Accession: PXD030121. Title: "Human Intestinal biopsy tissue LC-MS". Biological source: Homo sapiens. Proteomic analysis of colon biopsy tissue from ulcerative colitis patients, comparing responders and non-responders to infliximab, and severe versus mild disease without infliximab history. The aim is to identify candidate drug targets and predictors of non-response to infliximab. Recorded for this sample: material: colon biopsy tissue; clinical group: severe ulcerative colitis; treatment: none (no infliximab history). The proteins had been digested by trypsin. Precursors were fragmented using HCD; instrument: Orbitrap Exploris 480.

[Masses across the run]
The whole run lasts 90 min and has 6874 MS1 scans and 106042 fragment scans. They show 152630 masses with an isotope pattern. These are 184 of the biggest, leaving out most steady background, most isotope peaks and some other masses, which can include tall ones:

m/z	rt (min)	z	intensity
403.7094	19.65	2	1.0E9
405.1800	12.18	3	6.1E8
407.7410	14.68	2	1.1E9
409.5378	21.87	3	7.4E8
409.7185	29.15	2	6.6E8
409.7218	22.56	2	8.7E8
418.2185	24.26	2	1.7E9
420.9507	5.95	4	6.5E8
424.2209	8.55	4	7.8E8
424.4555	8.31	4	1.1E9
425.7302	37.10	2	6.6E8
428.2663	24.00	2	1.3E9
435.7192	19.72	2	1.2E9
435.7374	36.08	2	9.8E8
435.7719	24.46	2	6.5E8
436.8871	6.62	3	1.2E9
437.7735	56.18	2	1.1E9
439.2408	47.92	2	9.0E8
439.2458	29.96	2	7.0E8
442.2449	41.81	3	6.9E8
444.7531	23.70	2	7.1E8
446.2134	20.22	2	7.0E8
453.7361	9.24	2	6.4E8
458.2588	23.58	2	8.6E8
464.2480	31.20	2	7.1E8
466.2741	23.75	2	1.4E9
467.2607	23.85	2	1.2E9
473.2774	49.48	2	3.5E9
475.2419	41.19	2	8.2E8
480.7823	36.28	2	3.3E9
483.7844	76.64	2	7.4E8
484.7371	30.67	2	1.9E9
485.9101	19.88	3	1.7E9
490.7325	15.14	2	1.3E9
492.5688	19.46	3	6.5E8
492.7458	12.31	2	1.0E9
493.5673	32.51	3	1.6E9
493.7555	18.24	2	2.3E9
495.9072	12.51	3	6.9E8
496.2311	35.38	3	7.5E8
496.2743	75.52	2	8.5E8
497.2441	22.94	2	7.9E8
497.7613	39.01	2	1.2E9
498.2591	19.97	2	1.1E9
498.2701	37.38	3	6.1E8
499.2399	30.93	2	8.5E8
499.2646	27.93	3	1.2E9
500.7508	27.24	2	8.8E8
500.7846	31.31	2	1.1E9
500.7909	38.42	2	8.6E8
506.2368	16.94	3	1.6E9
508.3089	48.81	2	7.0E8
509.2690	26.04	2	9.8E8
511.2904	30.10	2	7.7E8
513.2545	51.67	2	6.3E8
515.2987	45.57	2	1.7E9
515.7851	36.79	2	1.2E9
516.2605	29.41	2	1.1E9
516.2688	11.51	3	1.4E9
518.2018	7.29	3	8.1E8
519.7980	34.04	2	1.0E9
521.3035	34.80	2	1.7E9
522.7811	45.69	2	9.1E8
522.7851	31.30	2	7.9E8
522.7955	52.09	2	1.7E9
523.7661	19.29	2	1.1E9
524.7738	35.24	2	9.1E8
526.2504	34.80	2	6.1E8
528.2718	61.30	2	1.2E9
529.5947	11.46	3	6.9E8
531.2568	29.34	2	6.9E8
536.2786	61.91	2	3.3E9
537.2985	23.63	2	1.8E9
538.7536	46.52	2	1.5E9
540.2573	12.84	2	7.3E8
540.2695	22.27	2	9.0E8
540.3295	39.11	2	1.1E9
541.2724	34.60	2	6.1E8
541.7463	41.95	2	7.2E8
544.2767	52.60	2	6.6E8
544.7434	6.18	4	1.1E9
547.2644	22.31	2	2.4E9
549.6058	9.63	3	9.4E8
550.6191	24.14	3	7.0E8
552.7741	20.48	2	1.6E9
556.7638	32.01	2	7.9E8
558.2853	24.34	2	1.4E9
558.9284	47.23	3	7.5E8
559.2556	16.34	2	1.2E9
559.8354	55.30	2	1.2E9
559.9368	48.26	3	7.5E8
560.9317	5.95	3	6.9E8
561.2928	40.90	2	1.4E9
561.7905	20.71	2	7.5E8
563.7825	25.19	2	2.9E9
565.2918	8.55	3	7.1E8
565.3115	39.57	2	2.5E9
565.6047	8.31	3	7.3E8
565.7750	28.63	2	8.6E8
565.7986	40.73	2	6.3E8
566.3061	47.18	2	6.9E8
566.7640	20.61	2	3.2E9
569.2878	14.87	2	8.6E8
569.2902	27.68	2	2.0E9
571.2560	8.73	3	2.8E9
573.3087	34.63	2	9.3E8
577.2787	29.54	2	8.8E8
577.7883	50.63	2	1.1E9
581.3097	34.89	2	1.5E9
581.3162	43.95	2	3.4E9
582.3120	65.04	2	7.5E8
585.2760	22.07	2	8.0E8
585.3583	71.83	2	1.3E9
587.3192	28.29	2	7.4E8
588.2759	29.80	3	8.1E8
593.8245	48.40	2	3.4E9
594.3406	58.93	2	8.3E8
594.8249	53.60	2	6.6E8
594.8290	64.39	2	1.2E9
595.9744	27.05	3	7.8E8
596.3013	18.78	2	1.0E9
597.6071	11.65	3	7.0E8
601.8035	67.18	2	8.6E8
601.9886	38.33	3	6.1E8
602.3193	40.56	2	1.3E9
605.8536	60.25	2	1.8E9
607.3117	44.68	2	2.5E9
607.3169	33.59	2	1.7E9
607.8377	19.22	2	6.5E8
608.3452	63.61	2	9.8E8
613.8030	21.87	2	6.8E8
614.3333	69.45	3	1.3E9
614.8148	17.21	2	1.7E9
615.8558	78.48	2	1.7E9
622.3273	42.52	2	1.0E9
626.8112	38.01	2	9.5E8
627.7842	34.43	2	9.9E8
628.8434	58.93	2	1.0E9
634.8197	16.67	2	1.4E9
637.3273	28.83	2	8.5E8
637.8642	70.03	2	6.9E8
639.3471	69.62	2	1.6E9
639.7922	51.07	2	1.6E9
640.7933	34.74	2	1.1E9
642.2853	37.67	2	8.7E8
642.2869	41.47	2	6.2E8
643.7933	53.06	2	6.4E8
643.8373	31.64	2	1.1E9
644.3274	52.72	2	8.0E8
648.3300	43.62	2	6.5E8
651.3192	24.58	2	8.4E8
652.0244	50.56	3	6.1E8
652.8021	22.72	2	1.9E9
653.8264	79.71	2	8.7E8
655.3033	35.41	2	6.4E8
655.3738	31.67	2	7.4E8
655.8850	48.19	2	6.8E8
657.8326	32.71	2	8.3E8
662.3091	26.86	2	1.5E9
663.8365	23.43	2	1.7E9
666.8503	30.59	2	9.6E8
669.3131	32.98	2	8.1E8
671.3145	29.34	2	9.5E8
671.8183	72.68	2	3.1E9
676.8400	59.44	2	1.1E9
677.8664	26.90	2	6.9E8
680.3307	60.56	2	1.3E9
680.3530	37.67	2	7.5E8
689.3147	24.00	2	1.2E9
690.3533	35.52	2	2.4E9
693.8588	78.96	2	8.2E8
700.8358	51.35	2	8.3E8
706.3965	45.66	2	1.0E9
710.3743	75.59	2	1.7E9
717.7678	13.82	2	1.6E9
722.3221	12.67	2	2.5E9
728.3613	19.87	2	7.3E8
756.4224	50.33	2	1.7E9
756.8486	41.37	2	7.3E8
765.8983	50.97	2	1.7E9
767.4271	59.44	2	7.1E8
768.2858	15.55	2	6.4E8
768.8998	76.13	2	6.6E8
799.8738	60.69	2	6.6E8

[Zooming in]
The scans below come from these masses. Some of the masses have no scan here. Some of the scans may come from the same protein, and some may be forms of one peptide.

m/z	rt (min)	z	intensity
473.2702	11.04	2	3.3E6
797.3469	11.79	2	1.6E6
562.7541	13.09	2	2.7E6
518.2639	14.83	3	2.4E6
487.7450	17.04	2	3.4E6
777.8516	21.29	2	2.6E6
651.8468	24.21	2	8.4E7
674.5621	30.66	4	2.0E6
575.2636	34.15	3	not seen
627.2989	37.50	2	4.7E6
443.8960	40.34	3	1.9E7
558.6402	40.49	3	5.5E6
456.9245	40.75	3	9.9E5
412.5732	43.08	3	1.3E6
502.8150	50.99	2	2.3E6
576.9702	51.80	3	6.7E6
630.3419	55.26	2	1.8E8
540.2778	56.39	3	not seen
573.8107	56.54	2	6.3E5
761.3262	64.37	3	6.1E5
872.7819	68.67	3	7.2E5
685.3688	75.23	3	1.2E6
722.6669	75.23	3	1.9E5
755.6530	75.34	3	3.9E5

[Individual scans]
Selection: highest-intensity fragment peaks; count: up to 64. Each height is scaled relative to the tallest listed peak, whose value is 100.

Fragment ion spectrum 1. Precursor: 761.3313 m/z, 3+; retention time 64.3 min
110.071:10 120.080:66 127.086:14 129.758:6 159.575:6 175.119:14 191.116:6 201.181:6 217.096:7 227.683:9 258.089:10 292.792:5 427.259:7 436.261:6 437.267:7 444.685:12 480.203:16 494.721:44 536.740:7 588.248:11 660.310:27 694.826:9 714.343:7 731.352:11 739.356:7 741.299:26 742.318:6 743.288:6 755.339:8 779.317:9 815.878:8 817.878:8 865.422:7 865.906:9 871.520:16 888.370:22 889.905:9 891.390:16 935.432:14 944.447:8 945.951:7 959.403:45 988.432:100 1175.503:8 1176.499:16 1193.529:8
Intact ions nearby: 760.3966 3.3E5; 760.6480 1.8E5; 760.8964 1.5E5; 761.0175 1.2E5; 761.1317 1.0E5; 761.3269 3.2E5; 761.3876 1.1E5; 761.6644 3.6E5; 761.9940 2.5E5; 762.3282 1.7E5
Labelled peaks: 175.119: y(1) +R; 660.310: y(5); 731.352: y(6) +A; 891.390: y(7) +C[Carbamidomethyl]; 988.432: y(8) +P; 494.721: y(8) 2+; 1176.499: y(10) +ST; 741.299: b(7); 888.370: b(8) +F; 444.685: b(8) 2+; 959.403: b(9) +A; 480.203: b(9) 2+; 536.740: y(9)-NH3 2+; 1175.503: b(11)-H2O; 588.248: b(11)-H2O 2+; 755.339: p-H2O 3+; 258.089: int(PC[Carbamidomethyl]); 110.071: imm H; 120.080: imm F
Interpretation: C[Carbamidomethyl]HSGEGLFAFSTPC[Carbamidomethyl]APDLC[Carbamidomethyl]R
Match confidence: probable
From: Docking protein 3 (DOK3, Q7L591)

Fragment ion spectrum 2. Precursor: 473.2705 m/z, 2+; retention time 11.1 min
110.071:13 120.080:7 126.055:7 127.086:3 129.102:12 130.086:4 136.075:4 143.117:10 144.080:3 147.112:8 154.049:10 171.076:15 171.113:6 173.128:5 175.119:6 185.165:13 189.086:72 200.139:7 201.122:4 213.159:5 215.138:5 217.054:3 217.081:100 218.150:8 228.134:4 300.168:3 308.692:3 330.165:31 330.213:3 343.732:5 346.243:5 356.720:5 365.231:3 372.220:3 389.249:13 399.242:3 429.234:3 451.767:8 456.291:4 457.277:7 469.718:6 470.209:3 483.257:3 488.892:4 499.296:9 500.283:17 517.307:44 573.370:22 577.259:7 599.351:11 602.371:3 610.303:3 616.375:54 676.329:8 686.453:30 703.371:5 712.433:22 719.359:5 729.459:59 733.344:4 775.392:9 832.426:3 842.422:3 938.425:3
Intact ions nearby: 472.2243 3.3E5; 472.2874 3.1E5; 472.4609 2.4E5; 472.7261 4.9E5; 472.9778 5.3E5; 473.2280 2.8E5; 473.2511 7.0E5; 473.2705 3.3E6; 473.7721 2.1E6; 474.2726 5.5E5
Labelled peaks: 147.112: y(1) +K; 218.150: y(2) +A; 389.249: y(3) +K[Carbamyl]; 517.307: y(4) +Q; 616.375: y(5) +V; 308.692: y(5) 2+; 729.459: y(6) +L; 365.231: y(6) 2+; 217.081: b(2) +SE; 330.165: b(3) +L; 429.234: b(4) +V; 129.102: y(1)-H2O; 130.086: y(1)-NH3; 200.139: y(2)-H2O; 201.122: y(2)-NH3; 372.220: y(3)-NH3; 499.296: y(4)-H2O; 500.283: y(4)-NH3; 599.351: y(5)-NH3; 712.433: y(6)-NH3; 356.720: y(6)-NH3 2+; 189.086: a(2); 185.165: int(LV-CO); 213.159: int(LV); 228.134: int(VQ)
Interpretation: SELVQK[Carbamyl]AK
Match confidence: probable
From: 14-3-3 protein beta/alpha (YWHAB, P31946)

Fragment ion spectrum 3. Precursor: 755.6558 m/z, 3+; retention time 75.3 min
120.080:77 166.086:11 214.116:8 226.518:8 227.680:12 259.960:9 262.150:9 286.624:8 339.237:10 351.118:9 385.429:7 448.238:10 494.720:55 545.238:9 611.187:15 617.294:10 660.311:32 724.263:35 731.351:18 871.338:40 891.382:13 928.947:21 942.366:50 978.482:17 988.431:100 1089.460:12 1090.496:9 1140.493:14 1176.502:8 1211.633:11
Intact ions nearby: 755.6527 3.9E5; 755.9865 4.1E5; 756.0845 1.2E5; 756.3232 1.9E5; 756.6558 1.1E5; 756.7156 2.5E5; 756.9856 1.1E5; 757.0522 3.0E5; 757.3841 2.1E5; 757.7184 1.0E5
Compared with scan 1, this peptide measures about 17.03 Da lighter. Shared peaks include scan 1's y(5), y(6), y(7), y(8), y(8) 2+ and y(10). Moved by the same mass: scan 1's b(7) to 724.263, b(8) to 871.338, b(9) to 942.366.
Labelled peaks: 448.238: y(3) +LC[Carbamidomethyl]R; 660.311: y(5) +PD; 731.351: y(6) +A; 891.382: y(7) +C[Carbamidomethyl]; 988.431: y(8) +P; 494.720: y(8) 2+; 545.238: y(9) 2+ +T; 1176.502: y(10) +S; 611.187: b(6); 724.263: b(7) +L; 871.338: b(8) +F; 942.366: b(9) +A; 1089.460: b(10) +F; 120.080: imm F
Interpretation: C[Pyro-carbamidomethyl]HSGEGLFAFSTPC[Carbamidomethyl]APDLC[Carbamidomethyl]R
Match confidence: favoured
From: Docking protein 3 (DOK3, Q7L591), if the peptide is right

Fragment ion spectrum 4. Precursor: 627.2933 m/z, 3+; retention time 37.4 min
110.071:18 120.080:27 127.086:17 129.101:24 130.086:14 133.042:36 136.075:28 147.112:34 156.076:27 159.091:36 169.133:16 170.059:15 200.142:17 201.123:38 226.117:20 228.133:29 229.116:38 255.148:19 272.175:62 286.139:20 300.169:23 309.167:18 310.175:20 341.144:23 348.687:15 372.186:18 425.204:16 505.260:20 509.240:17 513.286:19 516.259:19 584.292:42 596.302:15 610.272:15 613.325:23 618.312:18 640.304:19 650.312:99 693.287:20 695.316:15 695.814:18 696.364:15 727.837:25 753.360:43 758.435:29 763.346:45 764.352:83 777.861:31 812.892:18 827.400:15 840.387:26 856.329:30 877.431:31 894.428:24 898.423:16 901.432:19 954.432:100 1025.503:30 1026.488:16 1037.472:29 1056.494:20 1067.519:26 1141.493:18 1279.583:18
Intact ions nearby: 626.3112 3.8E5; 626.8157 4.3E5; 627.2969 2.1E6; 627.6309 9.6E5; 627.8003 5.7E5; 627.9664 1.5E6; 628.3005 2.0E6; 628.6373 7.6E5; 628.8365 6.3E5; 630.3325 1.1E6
Labelled peaks: 147.112: y(1) +K; 310.175: y(2) +Y; 425.204: y(3) +D; 650.312: y(5) +PQ; 764.352: y(6) +N; 877.431: y(7) +I; 1037.472: y(8) +C[Carbamidomethyl]; 372.186: b(3) +AK[Carbamyl]E; 613.325: b(6) +LGA; 129.101: y(1)-H2O; 130.086: y(1)-NH3; 226.117: b(2)-NH3; 596.302: b(6)-NH3; 696.364: b(7)-H2O; 348.687: b(7)-H2O 2+; 341.144: int(PQD); 133.042: imm C(cam); 136.075: imm Y
Interpretation: AK[Carbamyl]ELGATEC[Carbamidomethyl]INPQDYK
Match confidence: favoured
Other possibilities: [Carbamyl]-AKELGATEC[Carbamidomethyl]INPQDYK [outside chance]
From: All-trans-retinol dehydrogenase [NAD(+)] ADH1B (ADH1B, P00325) (or a close relative)

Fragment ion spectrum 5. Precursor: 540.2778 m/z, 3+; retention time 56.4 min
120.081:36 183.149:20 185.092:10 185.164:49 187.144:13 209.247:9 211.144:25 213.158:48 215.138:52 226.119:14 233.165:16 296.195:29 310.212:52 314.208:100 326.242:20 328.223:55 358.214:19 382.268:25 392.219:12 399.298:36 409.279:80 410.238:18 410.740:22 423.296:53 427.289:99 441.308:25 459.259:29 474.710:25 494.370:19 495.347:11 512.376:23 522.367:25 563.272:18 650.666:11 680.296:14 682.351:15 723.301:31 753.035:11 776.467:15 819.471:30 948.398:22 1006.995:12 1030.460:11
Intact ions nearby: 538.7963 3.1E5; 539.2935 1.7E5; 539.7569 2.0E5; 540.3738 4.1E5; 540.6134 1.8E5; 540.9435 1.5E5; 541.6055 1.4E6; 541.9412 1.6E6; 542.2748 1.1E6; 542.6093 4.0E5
Labelled peaks: 563.272: y(4); 723.301: y(5) +C[Carbamidomethyl]; 474.710: y(7) 2+ +PQ; 213.158: b(2) +VI; 310.212: b(3) +P; 423.296: b(4) +L; 185.164: a(2); 358.214: int(PLF); 459.259: int(PLFT); 120.081: imm F
Interpretation: VIPLFTPQC[Carbamidomethyl]GK[Carbamyl]C[Carbamidomethyl]R
Match confidence: probable
From: All-trans-retinol dehydrogenase [NAD(+)] ADH1B (ADH1B, P00325) (or a close relative)

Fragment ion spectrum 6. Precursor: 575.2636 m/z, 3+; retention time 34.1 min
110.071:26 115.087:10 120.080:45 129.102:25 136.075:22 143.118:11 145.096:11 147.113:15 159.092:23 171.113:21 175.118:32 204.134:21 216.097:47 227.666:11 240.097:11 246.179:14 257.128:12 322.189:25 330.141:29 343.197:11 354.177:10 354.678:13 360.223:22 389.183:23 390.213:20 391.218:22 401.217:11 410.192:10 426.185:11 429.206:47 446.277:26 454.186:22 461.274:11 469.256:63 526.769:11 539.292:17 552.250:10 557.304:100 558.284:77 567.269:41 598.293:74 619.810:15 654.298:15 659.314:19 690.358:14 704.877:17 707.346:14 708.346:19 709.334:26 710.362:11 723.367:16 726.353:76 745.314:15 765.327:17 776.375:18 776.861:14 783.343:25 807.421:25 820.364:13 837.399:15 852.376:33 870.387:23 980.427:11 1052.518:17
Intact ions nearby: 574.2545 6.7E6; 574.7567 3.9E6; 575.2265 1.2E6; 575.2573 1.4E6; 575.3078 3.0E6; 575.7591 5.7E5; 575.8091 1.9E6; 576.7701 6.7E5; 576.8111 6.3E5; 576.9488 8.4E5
Labelled peaks: 175.118: y(1) +R; 322.189: y(2) +F; 469.256: y(3) +F; 598.293: y(4) +E; 726.353: y(5) +Q; 454.186: b(4); 567.269: b(5) +I; 654.298: b(6) +S; 783.343: b(7) +E; 870.387: b(8) +S; 708.346: y(5)-H2O; 709.334: y(5)-NH3; 354.678: y(5)-H2O 2+; 837.399: y(6)-NH3; 765.327: b(7)-H2O; 852.376: b(8)-H2O; 980.427: b(9)-H2O; 110.071: imm H; 120.080: imm F
Interpretation: ANMHISESQQEFFR
Match confidence: secure
From: Uncharacterized protein C1orf21 (C1orf21, Q9H246)

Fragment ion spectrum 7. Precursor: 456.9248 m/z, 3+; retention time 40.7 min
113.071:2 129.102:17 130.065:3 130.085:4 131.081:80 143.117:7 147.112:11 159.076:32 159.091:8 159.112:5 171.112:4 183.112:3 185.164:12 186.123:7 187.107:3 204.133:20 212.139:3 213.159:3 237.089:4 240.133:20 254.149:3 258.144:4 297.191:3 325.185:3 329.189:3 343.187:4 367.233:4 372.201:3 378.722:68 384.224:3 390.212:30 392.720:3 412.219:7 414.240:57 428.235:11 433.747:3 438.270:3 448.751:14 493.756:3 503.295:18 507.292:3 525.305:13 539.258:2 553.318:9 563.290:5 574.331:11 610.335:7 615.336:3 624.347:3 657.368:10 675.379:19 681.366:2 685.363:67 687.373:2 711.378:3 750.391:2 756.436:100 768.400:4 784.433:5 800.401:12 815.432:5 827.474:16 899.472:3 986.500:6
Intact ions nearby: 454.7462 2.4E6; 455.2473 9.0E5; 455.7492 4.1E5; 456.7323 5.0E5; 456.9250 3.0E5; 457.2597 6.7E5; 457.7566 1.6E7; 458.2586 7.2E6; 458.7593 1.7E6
Labelled peaks: 147.112: y(1) +K; 615.336: y(5); 372.201: y(6) 2+ +Q; 800.401: y(7) +G; 899.472: y(8) +V; 986.500: y(9) +S; 493.756: y(9) 2+; 213.159: b(2) +LV; 129.102: y(1)-H2O; 130.085: y(1)-NH3; 185.164: a(2)
Interpretation: LVGLSVGQMHVTK
Match confidence: probable
From: Adhesion G protein-coupled receptor G3 (ADGRG3, Q86Y34)

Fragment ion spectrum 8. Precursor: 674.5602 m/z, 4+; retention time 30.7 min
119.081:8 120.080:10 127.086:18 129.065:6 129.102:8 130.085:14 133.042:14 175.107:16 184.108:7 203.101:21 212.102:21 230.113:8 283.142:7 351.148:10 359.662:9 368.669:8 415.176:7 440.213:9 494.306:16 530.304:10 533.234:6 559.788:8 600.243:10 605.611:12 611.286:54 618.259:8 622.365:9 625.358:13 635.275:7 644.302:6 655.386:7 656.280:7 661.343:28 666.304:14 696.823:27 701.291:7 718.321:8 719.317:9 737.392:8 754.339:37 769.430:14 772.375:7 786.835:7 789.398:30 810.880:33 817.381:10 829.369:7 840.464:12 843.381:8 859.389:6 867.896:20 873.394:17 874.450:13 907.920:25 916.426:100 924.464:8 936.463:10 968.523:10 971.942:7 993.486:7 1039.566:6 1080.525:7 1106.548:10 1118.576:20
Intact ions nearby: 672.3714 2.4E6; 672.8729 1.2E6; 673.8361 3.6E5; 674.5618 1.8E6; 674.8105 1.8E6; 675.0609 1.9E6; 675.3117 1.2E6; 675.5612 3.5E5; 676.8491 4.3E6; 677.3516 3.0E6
Labelled peaks: 494.306: y(4); 622.365: y(5) +Q; 737.392: y(6) +D; 874.450: y(7) +H; 1118.576: y(9) +PF; 559.788: y(9) 2+; 696.823: y(11) 2+ +NC[Carbamidomethyl]; 754.339: y(12) 2+ +D; 810.880: y(13) 2+ +L; 867.896: y(14) 2+ +N; 916.426: y(15) 2+ +P; 611.286: y(15) 3+; 203.101: b(2) +TT; 635.275: b(5) +C[Carbamidomethyl]TK[Carbamyl]; 368.669: b(6) 2+ +T; 129.102: y(1)-H2O; 130.085: y(1)-NH3; 859.389: y(14)-NH3 2+; 907.920: y(15)-NH3 2+; 971.942: y(16)-NH3 2+; 618.259: b(5)-NH3; 718.321: b(6)-H2O; 359.662: b(6)-H2O 2+; 175.107: a(2); 184.108: int(PN-CO); 212.102: int(PN); 230.113: int(TQ); 440.213: int(PNLD); 120.080: imm F; 133.042: imm C(cam)
Interpretation: TTC[Carbamidomethyl]TK[Carbamyl]TQPNLDNC[Carbamidomethyl]PFHDQPHLK
Match confidence: probable
From: Cystatin-C (CST3, P01034)

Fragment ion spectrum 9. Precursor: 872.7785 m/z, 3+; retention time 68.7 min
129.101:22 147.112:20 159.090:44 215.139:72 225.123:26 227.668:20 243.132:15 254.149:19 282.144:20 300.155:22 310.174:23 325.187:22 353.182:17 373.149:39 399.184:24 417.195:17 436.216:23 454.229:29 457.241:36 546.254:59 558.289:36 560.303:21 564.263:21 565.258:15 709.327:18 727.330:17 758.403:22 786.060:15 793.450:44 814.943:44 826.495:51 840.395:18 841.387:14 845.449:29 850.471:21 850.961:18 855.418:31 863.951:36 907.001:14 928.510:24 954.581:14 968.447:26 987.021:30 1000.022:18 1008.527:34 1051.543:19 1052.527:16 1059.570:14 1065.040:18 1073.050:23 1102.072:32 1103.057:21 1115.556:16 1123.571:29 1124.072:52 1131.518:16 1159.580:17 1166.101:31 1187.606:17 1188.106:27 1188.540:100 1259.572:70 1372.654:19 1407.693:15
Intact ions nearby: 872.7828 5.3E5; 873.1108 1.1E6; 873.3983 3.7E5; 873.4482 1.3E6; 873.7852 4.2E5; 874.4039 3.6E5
Labelled peaks: 147.112: y(1) +K; 826.495: y(7); 954.581: y(8) +K; 814.943: y(13) 2+; 928.510: y(15) 2+ +IN; 1008.527: y(16) 2+ +C[Carbamidomethyl]; 1073.050: y(17) 2+ +E; 1123.571: y(18) 2+ +T; 1187.606: y(20) 2+ +GA; 243.132: b(2) +EL; 300.155: b(3) +G; 129.101: y(1)-H2O; 1000.022: y(16)-NH3 2+; 225.123: b(2)-H2O; 282.144: b(3)-H2O; 353.182: b(4)-H2O; 454.229: b(5)-H2O; 215.139: a(2); 325.187: int(INP); 1124.072: y(18) 2+ M+1; 1188.106: y(20) 2+ M+1
Interpretation: ELGATEC[Carbamidomethyl]INPQDYK[Carbamyl]KPIQEVLK
Match confidence: favoured
Other possibilities: ELGATEC[Carbamidomethyl]INPQDYKK[Carbamyl]PIQEVLK [outside chance]
From: All-trans-retinol dehydrogenase [NAD(+)] ADH1B (ADH1B, P00325) (or a close relative), if the peptide is right

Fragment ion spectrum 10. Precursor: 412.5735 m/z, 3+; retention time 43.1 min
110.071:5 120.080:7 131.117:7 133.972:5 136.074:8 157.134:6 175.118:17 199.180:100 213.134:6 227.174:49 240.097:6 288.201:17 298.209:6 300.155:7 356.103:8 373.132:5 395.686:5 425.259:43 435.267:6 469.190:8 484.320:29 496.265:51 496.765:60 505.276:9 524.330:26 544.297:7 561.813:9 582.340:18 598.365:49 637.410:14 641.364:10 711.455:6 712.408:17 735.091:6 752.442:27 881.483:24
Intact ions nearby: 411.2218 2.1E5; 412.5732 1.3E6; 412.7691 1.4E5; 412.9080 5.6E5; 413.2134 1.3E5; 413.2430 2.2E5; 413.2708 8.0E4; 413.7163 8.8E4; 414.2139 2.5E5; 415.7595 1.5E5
Labelled peaks: 175.118: y(1) +R; 288.201: y(2) +I; 425.259: y(3) +H; 213.134: y(3) 2+; 524.330: y(4) +V; 637.410: y(5) +L; 752.442: y(6) +D; 881.483: y(7) +E; 505.276: y(8) 2+ +Q; 561.813: y(9) 2+ +L; 227.174: b(2) +LL; 496.265: y(8)-H2O 2+; 496.765: y(8)-NH3 2+; 199.180: a(2); 373.132: int(QED); 110.071: imm H
Interpretation: LLQEDLVHIR
Match confidence: secure
From: Pleckstrin homology domain-containing family A member 7 (PLEKHA7, Q6IQ23)

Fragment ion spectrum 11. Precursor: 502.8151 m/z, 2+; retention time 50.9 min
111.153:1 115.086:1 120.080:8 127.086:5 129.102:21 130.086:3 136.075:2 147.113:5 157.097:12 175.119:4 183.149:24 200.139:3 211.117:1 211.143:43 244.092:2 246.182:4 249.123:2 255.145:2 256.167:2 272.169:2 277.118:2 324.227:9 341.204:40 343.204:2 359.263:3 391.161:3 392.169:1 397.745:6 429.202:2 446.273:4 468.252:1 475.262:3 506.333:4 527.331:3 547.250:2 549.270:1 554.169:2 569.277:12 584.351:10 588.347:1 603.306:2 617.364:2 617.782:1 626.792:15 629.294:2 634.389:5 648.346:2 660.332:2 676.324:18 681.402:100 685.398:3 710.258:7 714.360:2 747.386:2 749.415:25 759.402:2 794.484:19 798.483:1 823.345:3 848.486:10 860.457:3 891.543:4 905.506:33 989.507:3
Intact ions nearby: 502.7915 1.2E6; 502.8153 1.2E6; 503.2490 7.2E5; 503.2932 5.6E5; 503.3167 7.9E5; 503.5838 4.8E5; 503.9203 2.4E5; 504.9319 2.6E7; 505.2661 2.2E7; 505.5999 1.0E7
Labelled peaks: 175.119: y(1) +R; 584.351: y(5); 681.402: y(6) +P; 341.204: y(6) 2+; 794.484: y(7) +L; 397.745: y(7) 2+; 891.543: y(8) +P; 446.273: y(8) 2+; 211.143: b(2) +LP; 324.227: b(3) +L; 183.149: a(2)
Interpretation: LPLPPAIQR
Match confidence: probable
From: Ankyrin repeat and SOCS box protein 15 (ASB15, Q8WXK1)

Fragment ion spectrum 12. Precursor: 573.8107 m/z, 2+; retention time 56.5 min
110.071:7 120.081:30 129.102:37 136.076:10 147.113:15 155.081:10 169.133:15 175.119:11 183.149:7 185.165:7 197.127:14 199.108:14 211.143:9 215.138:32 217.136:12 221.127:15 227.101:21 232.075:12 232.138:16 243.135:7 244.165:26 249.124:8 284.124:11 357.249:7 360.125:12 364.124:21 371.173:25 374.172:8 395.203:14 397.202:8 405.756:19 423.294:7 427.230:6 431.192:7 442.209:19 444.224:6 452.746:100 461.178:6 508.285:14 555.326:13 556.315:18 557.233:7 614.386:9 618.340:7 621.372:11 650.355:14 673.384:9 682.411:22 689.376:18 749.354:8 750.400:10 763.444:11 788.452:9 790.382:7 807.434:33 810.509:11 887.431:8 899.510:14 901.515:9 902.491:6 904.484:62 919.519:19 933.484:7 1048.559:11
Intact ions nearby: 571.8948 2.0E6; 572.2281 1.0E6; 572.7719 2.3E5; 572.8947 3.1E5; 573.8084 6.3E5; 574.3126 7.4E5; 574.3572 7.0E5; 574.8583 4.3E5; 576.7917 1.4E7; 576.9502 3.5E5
Labelled peaks: 175.119: y(1) +R; 395.203: y(3) +GY; 508.285: y(4) +L; 621.372: y(5) +L; 807.434: y(7) +GE; 904.484: y(8) +P; 452.746: y(8) 2+; 243.135: b(2) +EL; 397.202: b(4) +PG; 215.138: a(2); 284.124: int(PGE); 136.076: imm Y
Interpretation: ELPGELLGYR
Match confidence: secure
From: Receptor-type tyrosine-protein phosphatase F (PTPRF, P10586)

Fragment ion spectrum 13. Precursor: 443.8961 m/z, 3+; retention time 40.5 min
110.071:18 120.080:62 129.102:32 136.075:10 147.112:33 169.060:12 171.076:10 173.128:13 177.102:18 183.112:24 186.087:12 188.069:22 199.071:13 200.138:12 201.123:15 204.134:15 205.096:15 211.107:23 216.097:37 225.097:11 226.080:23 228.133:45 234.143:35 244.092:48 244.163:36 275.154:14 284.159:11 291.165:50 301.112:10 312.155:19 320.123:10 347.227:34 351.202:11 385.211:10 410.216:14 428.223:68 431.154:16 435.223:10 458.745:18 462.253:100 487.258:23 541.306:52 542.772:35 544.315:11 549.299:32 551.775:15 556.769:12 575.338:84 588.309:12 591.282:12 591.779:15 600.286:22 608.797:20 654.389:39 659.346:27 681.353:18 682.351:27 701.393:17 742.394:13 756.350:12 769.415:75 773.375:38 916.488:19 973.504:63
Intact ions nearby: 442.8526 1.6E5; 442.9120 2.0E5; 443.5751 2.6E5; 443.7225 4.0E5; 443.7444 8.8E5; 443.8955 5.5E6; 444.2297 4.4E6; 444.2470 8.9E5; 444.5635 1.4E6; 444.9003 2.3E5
Labelled peaks: 147.112: y(1) +K; 204.134: y(2) +G; 291.165: y(3) +S; 428.223: y(4) +H; 541.306: y(5) +L; 654.389: y(6) +L; 769.415: y(7) +D; 385.211: y(7) 2+; 916.488: y(8) +F; 458.745: y(8) 2+; 973.504: y(9) +G; 487.258: y(9) 2+; 551.775: y(10) 2+ +E; 608.797: y(11) 2+ +N; 228.133: b(2) +IN; 129.102: y(1)-H2O; 410.216: y(4)-H2O; 542.772: y(10)-H2O 2+; 600.286: y(11)-NH3 2+; 211.107: b(2)-NH3; 200.138: a(2); 177.102: int(GF-CO); 205.096: int(GF); 216.097: int(NE-CO); 225.097: int(HS); 226.080: int(NE-H2O); 244.092: int(NE); 301.112: int(NEG); 320.123: int(GFD); 110.071: imm H; 120.080: imm F
Interpretation: INEGFDLLHSGK
Match confidence: secure
From: All-trans-retinol dehydrogenase [NAD(+)] ADH1B (ADH1B, P00325) (or a close relative)

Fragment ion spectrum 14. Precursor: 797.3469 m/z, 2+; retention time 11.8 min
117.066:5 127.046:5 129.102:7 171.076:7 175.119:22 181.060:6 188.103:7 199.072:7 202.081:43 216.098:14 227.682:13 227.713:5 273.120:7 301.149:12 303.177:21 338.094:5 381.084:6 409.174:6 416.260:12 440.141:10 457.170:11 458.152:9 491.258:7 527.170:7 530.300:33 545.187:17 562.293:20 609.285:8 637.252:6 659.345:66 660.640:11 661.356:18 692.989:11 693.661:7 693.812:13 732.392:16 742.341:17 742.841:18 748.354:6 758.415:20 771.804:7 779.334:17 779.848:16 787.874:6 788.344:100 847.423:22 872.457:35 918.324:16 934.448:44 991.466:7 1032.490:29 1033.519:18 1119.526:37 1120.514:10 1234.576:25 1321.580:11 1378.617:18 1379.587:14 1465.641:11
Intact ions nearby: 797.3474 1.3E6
Labelled peaks: 175.119: y(1) +R; 303.177: y(2) +Q; 416.260: y(3) +L; 530.300: y(4) +N; 659.345: y(5) +E; 758.415: y(6) +V; 872.457: y(7) +N; 1032.490: y(8) +C[Carbamidomethyl]; 1119.526: y(9) +S; 1321.580: y(11) +SD; 1465.641: y(13) +SG; 216.098: b(2) +QS; 273.120: b(3) +G; 199.072: b(2)-NH3; 457.170: b(5)-H2O; 458.152: b(5)-NH3; 545.187: b(6)-NH3; 918.324: b(9)-NH3; 188.103: a(2); 788.344: p-H2O 2+
Interpretation: QSGSDSC[Carbamidomethyl]NVENLQR
Match confidence: secure
From: Adhesion G protein-coupled receptor G3 (ADGRG3, Q86Y34)

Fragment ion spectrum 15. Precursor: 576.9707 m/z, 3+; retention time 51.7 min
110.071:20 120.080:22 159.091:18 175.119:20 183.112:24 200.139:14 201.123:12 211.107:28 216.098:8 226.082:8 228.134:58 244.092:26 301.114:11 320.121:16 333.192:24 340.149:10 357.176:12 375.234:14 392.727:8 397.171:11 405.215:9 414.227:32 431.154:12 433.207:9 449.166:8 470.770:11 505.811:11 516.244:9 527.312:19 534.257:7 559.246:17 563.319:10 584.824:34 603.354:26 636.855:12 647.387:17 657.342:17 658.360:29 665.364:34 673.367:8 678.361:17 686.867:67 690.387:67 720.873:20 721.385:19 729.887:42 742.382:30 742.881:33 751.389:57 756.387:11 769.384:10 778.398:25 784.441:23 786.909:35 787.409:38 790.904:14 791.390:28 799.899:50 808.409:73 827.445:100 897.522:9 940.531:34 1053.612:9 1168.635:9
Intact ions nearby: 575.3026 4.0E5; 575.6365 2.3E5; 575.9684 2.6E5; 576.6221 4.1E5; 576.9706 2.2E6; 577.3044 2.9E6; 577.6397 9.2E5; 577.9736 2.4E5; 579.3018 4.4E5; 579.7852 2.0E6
Relative to scan 13, the neutral mass is about 399.22 Da heavier. Shared peaks include scan 13's b(2). Moved by the same mass: that scan's y(2) to 603.354 (y(5) here), y(3) to 690.387 (y(6) here), y(4) to 827.445 (y(7) here), y(5) to 940.531 (y(8) here), y(6) to 1053.612 (y(9) here).
Labelled peaks: 175.119: y(1) +R; 375.234: y(3) +SI; 603.354: y(5) +GK[Carbamyl]; 690.387: y(6) +S; 827.445: y(7) +H; 414.227: y(7) 2+; 940.531: y(8) +L; 470.770: y(8) 2+; 1053.612: y(9) +L; 527.312: y(9) 2+; 1168.635: y(10) +D; 584.824: y(10) 2+; 658.360: y(11) 2+ +F; 686.867: y(12) 2+ +G; 751.389: y(13) 2+ +E; 808.409: y(14) 2+ +N; 228.134: b(2) +IN; 357.176: b(3) +E; 673.367: y(6)-NH3; 678.361: y(12)-NH3 2+; 742.382: y(13)-H2O 2+; 742.881: y(13)-NH3 2+; 799.899: y(14)-NH3 2+; 211.107: b(2)-NH3; 340.149: b(3)-NH3; 397.171: b(4)-NH3; 769.384: b(14)-NH3 2+; 200.139: a(2); 183.112: int(SI-H2O); 201.123: int(SI); 216.098: int(NE-CO); 226.082: int(NE-H2O); 244.092: int(NE); 301.114: int(NEG); 320.121: int(GFD); 433.207: int(GFDL); 449.166: int(EGFD); 110.071: imm H; 120.080: imm F
Interpretation: INEGFDLLHSGK[Carbamyl]SIR
Match confidence: favoured
From: All-trans-retinol dehydrogenase [NAD(+)] ADH1B (ADH1B, P00325) (or a close relative), if the peptide is right

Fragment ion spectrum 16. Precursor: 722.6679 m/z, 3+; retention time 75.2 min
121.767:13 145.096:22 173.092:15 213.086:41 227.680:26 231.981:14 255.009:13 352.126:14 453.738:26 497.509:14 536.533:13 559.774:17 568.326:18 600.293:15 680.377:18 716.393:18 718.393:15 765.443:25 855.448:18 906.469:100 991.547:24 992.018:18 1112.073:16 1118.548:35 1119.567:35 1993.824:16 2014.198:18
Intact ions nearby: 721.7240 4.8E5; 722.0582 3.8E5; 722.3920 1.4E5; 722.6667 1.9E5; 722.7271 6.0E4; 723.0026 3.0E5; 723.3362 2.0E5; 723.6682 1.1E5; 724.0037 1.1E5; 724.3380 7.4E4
Labelled peaks: 680.377: y(5); 906.469: y(7) +PE; 453.738: y(7) 2+; 1118.548: y(9) +PD; 559.774: y(9) 2+; 173.092: b(2) +TA; 145.096: a(2)
Interpretation: TATMLC[Carbamidomethyl]AAGGNPDPEISWFK
Match confidence: uncertain
From: Receptor-type tyrosine-protein phosphatase F (PTPRF, P10586), if the peptide is right

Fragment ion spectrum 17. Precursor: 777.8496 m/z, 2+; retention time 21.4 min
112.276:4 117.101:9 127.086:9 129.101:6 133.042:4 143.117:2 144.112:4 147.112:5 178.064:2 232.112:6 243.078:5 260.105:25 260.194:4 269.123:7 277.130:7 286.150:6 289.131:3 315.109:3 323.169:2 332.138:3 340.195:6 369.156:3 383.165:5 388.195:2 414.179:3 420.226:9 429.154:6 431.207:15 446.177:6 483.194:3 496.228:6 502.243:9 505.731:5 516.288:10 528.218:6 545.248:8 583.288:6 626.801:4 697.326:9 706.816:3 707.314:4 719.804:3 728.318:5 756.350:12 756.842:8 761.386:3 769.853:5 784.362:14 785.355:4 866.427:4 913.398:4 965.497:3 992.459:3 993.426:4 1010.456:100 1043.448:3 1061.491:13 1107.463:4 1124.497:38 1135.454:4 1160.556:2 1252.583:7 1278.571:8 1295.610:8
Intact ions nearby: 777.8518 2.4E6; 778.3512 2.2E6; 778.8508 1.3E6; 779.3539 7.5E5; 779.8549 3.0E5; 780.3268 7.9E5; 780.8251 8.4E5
Labelled peaks: 147.112: y(1) +K; 260.194: y(2) +L; 420.226: y(3) +C[Carbamidomethyl]; 583.288: y(4) +Y; 697.326: y(5) +N; 784.362: y(6) +S; 913.398: y(7) +E; 1010.456: y(8) +P; 505.731: y(8) 2+; 1124.497: y(9) +N; 1295.610: y(10) +K[Carbamyl]; 728.318: y(11) 2+ +C[Carbamidomethyl]; 260.105: b(2) +VC[Carbamidomethyl]; 431.207: b(3) +K[Carbamyl]; 545.248: b(4) +N; 129.101: y(1)-H2O; 993.426: y(8)-NH3; 1107.463: y(9)-NH3; 1278.571: y(10)-NH3; 719.804: y(11)-NH3 2+; 414.179: b(3)-NH3; 528.218: b(4)-NH3; 232.112: a(2); 286.150: int(K[Carbamyl]N); 332.138: int(C[Carbamidomethyl]K[Carbamyl]); 446.177: int(C[Carbamidomethyl]K[Carbamyl]N); 133.042: imm C(cam)
Interpretation: VC[Carbamidomethyl]K[Carbamyl]NPESNYC[Carbamidomethyl]LK
Match confidence: probable
From: All-trans-retinol dehydrogenase [NAD(+)] ADH1B (ADH1B, P00325)

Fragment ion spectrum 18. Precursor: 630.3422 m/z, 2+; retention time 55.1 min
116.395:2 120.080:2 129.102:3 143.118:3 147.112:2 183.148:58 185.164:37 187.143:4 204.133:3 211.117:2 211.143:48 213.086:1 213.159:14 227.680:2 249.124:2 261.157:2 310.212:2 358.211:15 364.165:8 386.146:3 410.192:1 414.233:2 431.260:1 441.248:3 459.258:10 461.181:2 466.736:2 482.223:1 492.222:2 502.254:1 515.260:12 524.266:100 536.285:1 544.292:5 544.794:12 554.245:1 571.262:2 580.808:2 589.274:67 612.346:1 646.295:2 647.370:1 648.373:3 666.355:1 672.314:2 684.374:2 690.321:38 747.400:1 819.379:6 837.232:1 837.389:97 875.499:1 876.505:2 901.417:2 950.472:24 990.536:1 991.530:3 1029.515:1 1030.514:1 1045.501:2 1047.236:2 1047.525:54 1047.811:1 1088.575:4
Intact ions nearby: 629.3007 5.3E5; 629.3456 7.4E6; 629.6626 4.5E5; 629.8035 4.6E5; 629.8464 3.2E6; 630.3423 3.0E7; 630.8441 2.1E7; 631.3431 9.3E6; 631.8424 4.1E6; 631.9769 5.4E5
Relative to scan 5, this peptide measures about 359.14 Da lighter. Recurring here: that scan's b(2) and b(3). Shifted by that mass: that scan's y(4) to 204.133 (y(2) here), y(5) to 364.165 (y(3) here).
Labelled peaks: 147.112: y(1) +K; 204.133: y(2) +G; 364.165: y(3) +C[Carbamidomethyl]; 492.222: y(4) +Q; 589.274: y(5) +P; 690.321: y(6) +T; 837.389: y(7) +F; 950.472: y(8) +L; 1047.525: y(9) +P; 524.266: y(9) 2+; 580.808: y(10) 2+ +I; 213.159: b(2) +VI; 310.212: b(3) +P; 129.102: y(1)-H2O; 672.314: y(6)-H2O; 819.379: y(7)-H2O; 410.192: y(7)-H2O 2+; 466.736: y(8)-H2O 2+; 1029.515: y(9)-H2O; 515.260: y(9)-H2O 2+; 185.164: a(2); 183.148: int(IP-CO); 211.143: int(IP); 249.124: int(FT); 261.157: int(LF); 358.211: int(PLF); 386.146: int(PQC[Carbamidomethyl]); 459.258: int(PLFT); 120.080: imm F; 1030.514: y(9)-H2O M+1
Interpretation: VIPLFTPQC[Carbamidomethyl]GK
Match confidence: secure
From: All-trans-retinol dehydrogenase [NAD(+)] ADH1B (ADH1B, P00325) (or a close relative)

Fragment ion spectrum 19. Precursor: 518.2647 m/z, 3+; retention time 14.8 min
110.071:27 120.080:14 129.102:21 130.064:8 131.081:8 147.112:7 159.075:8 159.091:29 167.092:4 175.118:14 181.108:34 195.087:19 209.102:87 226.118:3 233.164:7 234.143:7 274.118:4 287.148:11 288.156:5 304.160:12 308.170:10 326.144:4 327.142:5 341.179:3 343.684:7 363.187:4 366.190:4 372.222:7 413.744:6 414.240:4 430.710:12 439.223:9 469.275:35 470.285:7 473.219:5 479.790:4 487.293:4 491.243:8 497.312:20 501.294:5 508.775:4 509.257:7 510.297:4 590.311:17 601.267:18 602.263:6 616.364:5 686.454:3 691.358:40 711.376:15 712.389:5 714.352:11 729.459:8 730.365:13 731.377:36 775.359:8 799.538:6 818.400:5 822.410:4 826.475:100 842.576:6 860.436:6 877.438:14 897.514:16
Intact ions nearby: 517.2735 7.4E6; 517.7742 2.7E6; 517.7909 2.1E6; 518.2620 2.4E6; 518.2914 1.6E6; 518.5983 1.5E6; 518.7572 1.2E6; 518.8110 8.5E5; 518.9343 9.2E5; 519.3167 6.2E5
Labelled peaks: 147.112: y(1) +K; 372.222: y(3) +PQ; 469.275: y(4) +P; 711.376: y(6) +NQ; 326.144: b(3) +STH; 601.267: b(5) +FQ; 714.352: b(6) +L; 129.102: y(1)-H2O; 822.410: y(7)-NH3; 110.071: imm H; 120.080: imm F
Interpretation: STHFQLQNQPPQK
Match confidence: secure
From: Retinoic acid-induced protein 3 (GPRC5A, Q8NFJ5)

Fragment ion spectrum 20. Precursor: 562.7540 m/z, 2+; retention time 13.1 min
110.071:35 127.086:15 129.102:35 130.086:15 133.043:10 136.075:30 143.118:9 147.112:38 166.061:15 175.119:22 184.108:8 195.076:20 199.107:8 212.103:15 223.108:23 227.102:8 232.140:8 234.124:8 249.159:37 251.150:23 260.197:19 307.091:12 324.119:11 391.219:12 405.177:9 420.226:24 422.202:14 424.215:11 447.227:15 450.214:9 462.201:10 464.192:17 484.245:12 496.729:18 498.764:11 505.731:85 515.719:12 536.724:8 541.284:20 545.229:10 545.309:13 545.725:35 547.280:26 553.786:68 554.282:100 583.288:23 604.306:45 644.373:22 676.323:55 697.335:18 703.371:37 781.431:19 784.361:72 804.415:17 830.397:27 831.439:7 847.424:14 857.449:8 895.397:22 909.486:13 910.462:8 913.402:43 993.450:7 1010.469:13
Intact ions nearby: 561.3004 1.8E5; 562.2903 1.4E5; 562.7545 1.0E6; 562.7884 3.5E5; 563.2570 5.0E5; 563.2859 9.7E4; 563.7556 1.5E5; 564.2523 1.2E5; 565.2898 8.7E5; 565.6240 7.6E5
Against scan 17, the neutral mass is about 430.19 Da lighter. Recurring here: scan 17's y(2), y(3), y(4), y(5), y(6), y(7), y(8) and y(8) 2+.
Labelled peaks: 147.112: y(1) +K; 260.197: y(2) +L; 420.226: y(3) +C[Carbamidomethyl]; 583.288: y(4) +Y; 697.335: y(5) +N; 784.361: y(6) +S; 913.402: y(7) +E; 1010.469: y(8) +P; 505.731: y(8) 2+; 212.103: b(2) +NP; 129.102: y(1)-H2O; 130.086: y(1)-NH3; 895.397: y(7)-H2O; 993.450: y(8)-NH3; 496.729: y(8)-H2O 2+; 195.076: b(2)-NH3; 324.119: b(3)-NH3; 184.108: a(2); 133.043: imm C(cam); 136.075: imm Y
Interpretation: NPESNYC[Carbamidomethyl]LK
Match confidence: secure
From: All-trans-retinol dehydrogenase [NAD(+)] ADH1B (ADH1B, P00325) (or a close relative)

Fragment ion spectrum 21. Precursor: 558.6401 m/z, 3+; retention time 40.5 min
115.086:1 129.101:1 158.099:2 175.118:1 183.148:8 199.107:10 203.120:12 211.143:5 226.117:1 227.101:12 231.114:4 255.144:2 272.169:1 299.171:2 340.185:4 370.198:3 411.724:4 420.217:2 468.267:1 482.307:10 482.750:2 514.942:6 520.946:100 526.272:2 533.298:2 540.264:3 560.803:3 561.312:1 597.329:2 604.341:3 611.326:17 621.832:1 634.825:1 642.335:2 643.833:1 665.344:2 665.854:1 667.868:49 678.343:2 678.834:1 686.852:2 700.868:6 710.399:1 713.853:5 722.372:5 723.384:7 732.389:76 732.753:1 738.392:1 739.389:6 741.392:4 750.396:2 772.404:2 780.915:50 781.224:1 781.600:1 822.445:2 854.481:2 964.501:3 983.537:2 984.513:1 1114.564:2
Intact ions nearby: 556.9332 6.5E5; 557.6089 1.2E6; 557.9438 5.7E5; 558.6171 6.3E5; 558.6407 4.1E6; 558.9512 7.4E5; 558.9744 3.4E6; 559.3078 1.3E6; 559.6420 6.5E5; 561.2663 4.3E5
Labelled peaks: 175.118: y(1) +R; 272.169: y(2) +P; 482.307: y(4) +PL; 642.335: y(5) +C[Carbamidomethyl]; 739.389: y(6) +P; 370.198: y(6) 2+; 964.501: y(8) +PQ; 482.750: y(8) 2+; 560.803: y(9) 2+ +R; 611.326: y(10) 2+ +T; 667.868: y(11) 2+ +L; 732.389: y(12) 2+ +E; 780.915: y(13) 2+ +P; 520.946: y(13) 3+; 211.143: b(2) +LP; 340.185: b(3) +E; 468.267: b(8) 2+; 750.396: b(13) 2+; 255.144: y(2)-NH3; 723.384: y(12)-H2O 2+; 772.404: y(13)-NH3 2+; 741.392: b(13)-H2O 2+; 183.148: a(2); 199.107: int(PE-CO); 226.117: int(PQ); 227.101: int(PE); 597.329: int(PELTR)
Interpretation: LPELTRPQPC[Carbamidomethyl]PLPR
Match confidence: secure
From: Docking protein 3 (DOK3, Q7L591)

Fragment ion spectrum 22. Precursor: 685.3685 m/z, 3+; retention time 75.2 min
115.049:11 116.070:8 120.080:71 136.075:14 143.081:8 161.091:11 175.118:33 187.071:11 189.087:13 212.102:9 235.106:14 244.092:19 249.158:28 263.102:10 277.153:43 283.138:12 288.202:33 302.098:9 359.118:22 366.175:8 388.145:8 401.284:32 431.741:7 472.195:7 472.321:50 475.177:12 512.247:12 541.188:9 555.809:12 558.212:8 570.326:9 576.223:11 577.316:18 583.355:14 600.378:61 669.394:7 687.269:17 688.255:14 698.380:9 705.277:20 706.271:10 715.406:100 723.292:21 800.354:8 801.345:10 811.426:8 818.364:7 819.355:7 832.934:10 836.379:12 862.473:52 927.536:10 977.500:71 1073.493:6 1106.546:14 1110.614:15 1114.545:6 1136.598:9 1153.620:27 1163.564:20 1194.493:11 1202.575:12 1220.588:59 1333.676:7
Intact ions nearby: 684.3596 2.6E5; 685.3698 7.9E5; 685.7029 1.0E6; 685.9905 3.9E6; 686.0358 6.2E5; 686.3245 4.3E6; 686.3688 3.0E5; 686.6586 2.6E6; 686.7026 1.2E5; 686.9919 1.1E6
Labelled peaks: 570.326: y(4); 669.394: y(5) +V; 927.536: y(7) +SK[Carbamyl]; 1153.620: y(9) +PE; 577.316: y(9) 2+; 832.934: y(14) 2+; 277.153: b(2) +YL; 1136.598: y(9)-NH3; 249.158: a(2); 120.080: imm F; 136.075: imm Y
Interpretation: YLIPNATQPESK[Carbamyl]VFYLK
Match confidence: outside chance
Other possibilities: YLIPNATQPESKVFYLK[Carbamyl] [outside chance]
From: 14-3-3 protein beta/alpha (YWHAB, P31946), if the peptide is right

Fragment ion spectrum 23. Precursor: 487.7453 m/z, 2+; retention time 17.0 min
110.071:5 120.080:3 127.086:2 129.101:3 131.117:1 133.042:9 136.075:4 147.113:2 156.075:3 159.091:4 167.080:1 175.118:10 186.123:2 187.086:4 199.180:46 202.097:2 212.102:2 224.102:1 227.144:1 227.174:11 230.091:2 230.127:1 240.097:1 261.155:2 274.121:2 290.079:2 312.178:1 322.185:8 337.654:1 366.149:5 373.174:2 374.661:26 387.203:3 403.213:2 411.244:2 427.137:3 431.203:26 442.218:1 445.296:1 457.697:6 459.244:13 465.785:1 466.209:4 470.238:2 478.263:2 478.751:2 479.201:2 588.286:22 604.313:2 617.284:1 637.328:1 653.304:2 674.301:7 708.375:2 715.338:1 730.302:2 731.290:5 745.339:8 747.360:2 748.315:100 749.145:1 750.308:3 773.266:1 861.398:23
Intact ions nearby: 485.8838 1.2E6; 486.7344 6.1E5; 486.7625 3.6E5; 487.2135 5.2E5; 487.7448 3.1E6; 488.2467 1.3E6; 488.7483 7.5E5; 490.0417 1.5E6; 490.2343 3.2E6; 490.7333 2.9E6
Labelled peaks: 175.118: y(1) +R; 322.185: y(2) +F; 459.244: y(3) +H; 588.286: y(4) +E; 748.315: y(5) +C[Carbamidomethyl]; 374.661: y(5) 2+; 861.398: y(6) +L; 431.203: y(6) 2+; 227.174: b(2) +LL; 387.203: b(3) +C[Carbamidomethyl]; 653.304: b(5) +EH; 442.218: y(3)-NH3; 730.302: y(5)-H2O; 731.290: y(5)-NH3; 366.149: y(5)-NH3 2+; 199.180: a(2); 274.121: int(LC[Carbamidomethyl]); 290.079: int(C[Carbamidomethyl]E); 427.137: int(C[Carbamidomethyl]EH); 110.071: imm H; 120.080: imm F; 133.042: imm C(cam)
Interpretation: LLC[Carbamidomethyl]EHFR
Match confidence: secure
From: Aminoacyl tRNA synthase complex-interacting multifunctional protein 2 (AIMP2, Q13155)

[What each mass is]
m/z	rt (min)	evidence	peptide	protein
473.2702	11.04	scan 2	SELVQK[Carbamyl]AK	YWHAB
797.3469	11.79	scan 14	QSGSDSC[Carbamidomethyl]NVENLQR	ADGRG3
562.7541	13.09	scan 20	NPESNYC[Carbamidomethyl]LK	ADH1B (or a close relative)
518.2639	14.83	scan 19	STHFQLQNQPPQK	GPRC5A
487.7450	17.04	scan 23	LLC[Carbamidomethyl]EHFR	AIMP2
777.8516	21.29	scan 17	VC[Carbamidomethyl]K[Carbamyl]NPESNYC[Carbamidomethyl]LK	ADH1B
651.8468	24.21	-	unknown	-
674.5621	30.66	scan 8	TTC[Carbamidomethyl]TK[Carbamyl]TQPNLDNC[Carbamidomethyl]PFHDQPHLK	CST3
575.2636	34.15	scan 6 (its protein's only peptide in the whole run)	ANMHISESQQEFFR	C1orf21 (rests on one peptide)
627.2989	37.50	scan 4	AK[Carbamyl]ELGATEC[Carbamidomethyl]INPQDYK (site uncertain)	ADH1B (or a close relative)
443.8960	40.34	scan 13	INEGFDLLHSGK	ADH1B (or a close relative)
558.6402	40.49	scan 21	LPELTRPQPC[Carbamidomethyl]PLPR	DOK3
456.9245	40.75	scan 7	LVGLSVGQMHVTK	ADGRG3
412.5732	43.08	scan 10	LLQEDLVHIR	PLEKHA7
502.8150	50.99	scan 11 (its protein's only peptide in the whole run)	LPLPPAIQR	ASB15 (rests on one peptide)
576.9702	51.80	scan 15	INEGFDLLHSGK[Carbamyl]SIR (uncertain)	ADH1B (or a close relative), if the peptide is right
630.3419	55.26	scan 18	VIPLFTPQC[Carbamidomethyl]GK	ADH1B (or a close relative)
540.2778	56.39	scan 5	VIPLFTPQC[Carbamidomethyl]GK[Carbamyl]C[Carbamidomethyl]R	ADH1B (or a close relative)
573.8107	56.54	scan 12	ELPGELLGYR	PTPRF
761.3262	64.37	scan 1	C[Carbamidomethyl]HSGEGLFAFSTPC[Carbamidomethyl]APDLC[Carbamidomethyl]R	DOK3
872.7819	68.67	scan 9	ELGATEC[Carbamidomethyl]INPQDYK[Carbamyl]KPIQEVLK (uncertain)	ADH1B (or a close relative), if the peptide is right
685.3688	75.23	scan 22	YLIPNATQPESK[Carbamyl]VFYLK (only a guess)	YWHAB, if the peptide is right
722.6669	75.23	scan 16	TATMLC[Carbamidomethyl]AAGGNPDPEISWFK (uncertain)	PTPRF, if the peptide is right
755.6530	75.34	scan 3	C[Pyro-carbamidomethyl]HSGEGLFAFSTPC[Carbamidomethyl]APDLC[Carbamidomethyl]R (uncertain)	DOK3, if the peptide is right

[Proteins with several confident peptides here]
- Scans 1 and 21: 2 peptides of Docking protein 3 (DOK3, Q7L591). These scans cover residues 282-301 and 314-327 of its 496 residues. Scan 3 may belong here too.
- Scans 4, 5, 13, 17, 18 and 20: 6 peptides of All-trans-retinol dehydrogenase [NAD(+)] ADH1B (ADH1B, P00325). These scans cover residues 90-114, 233-248 and 356-367 of its 375 residues. 5 of the peptides could also come from a close relative. Scans 9 and 15 may belong here too.
- Scans 7 and 14: 2 peptides of Adhesion G protein-coupled receptor G3 (ADGRG3, Q86Y34). These scans cover residues 56-69 and 181-193 of its 549 residues.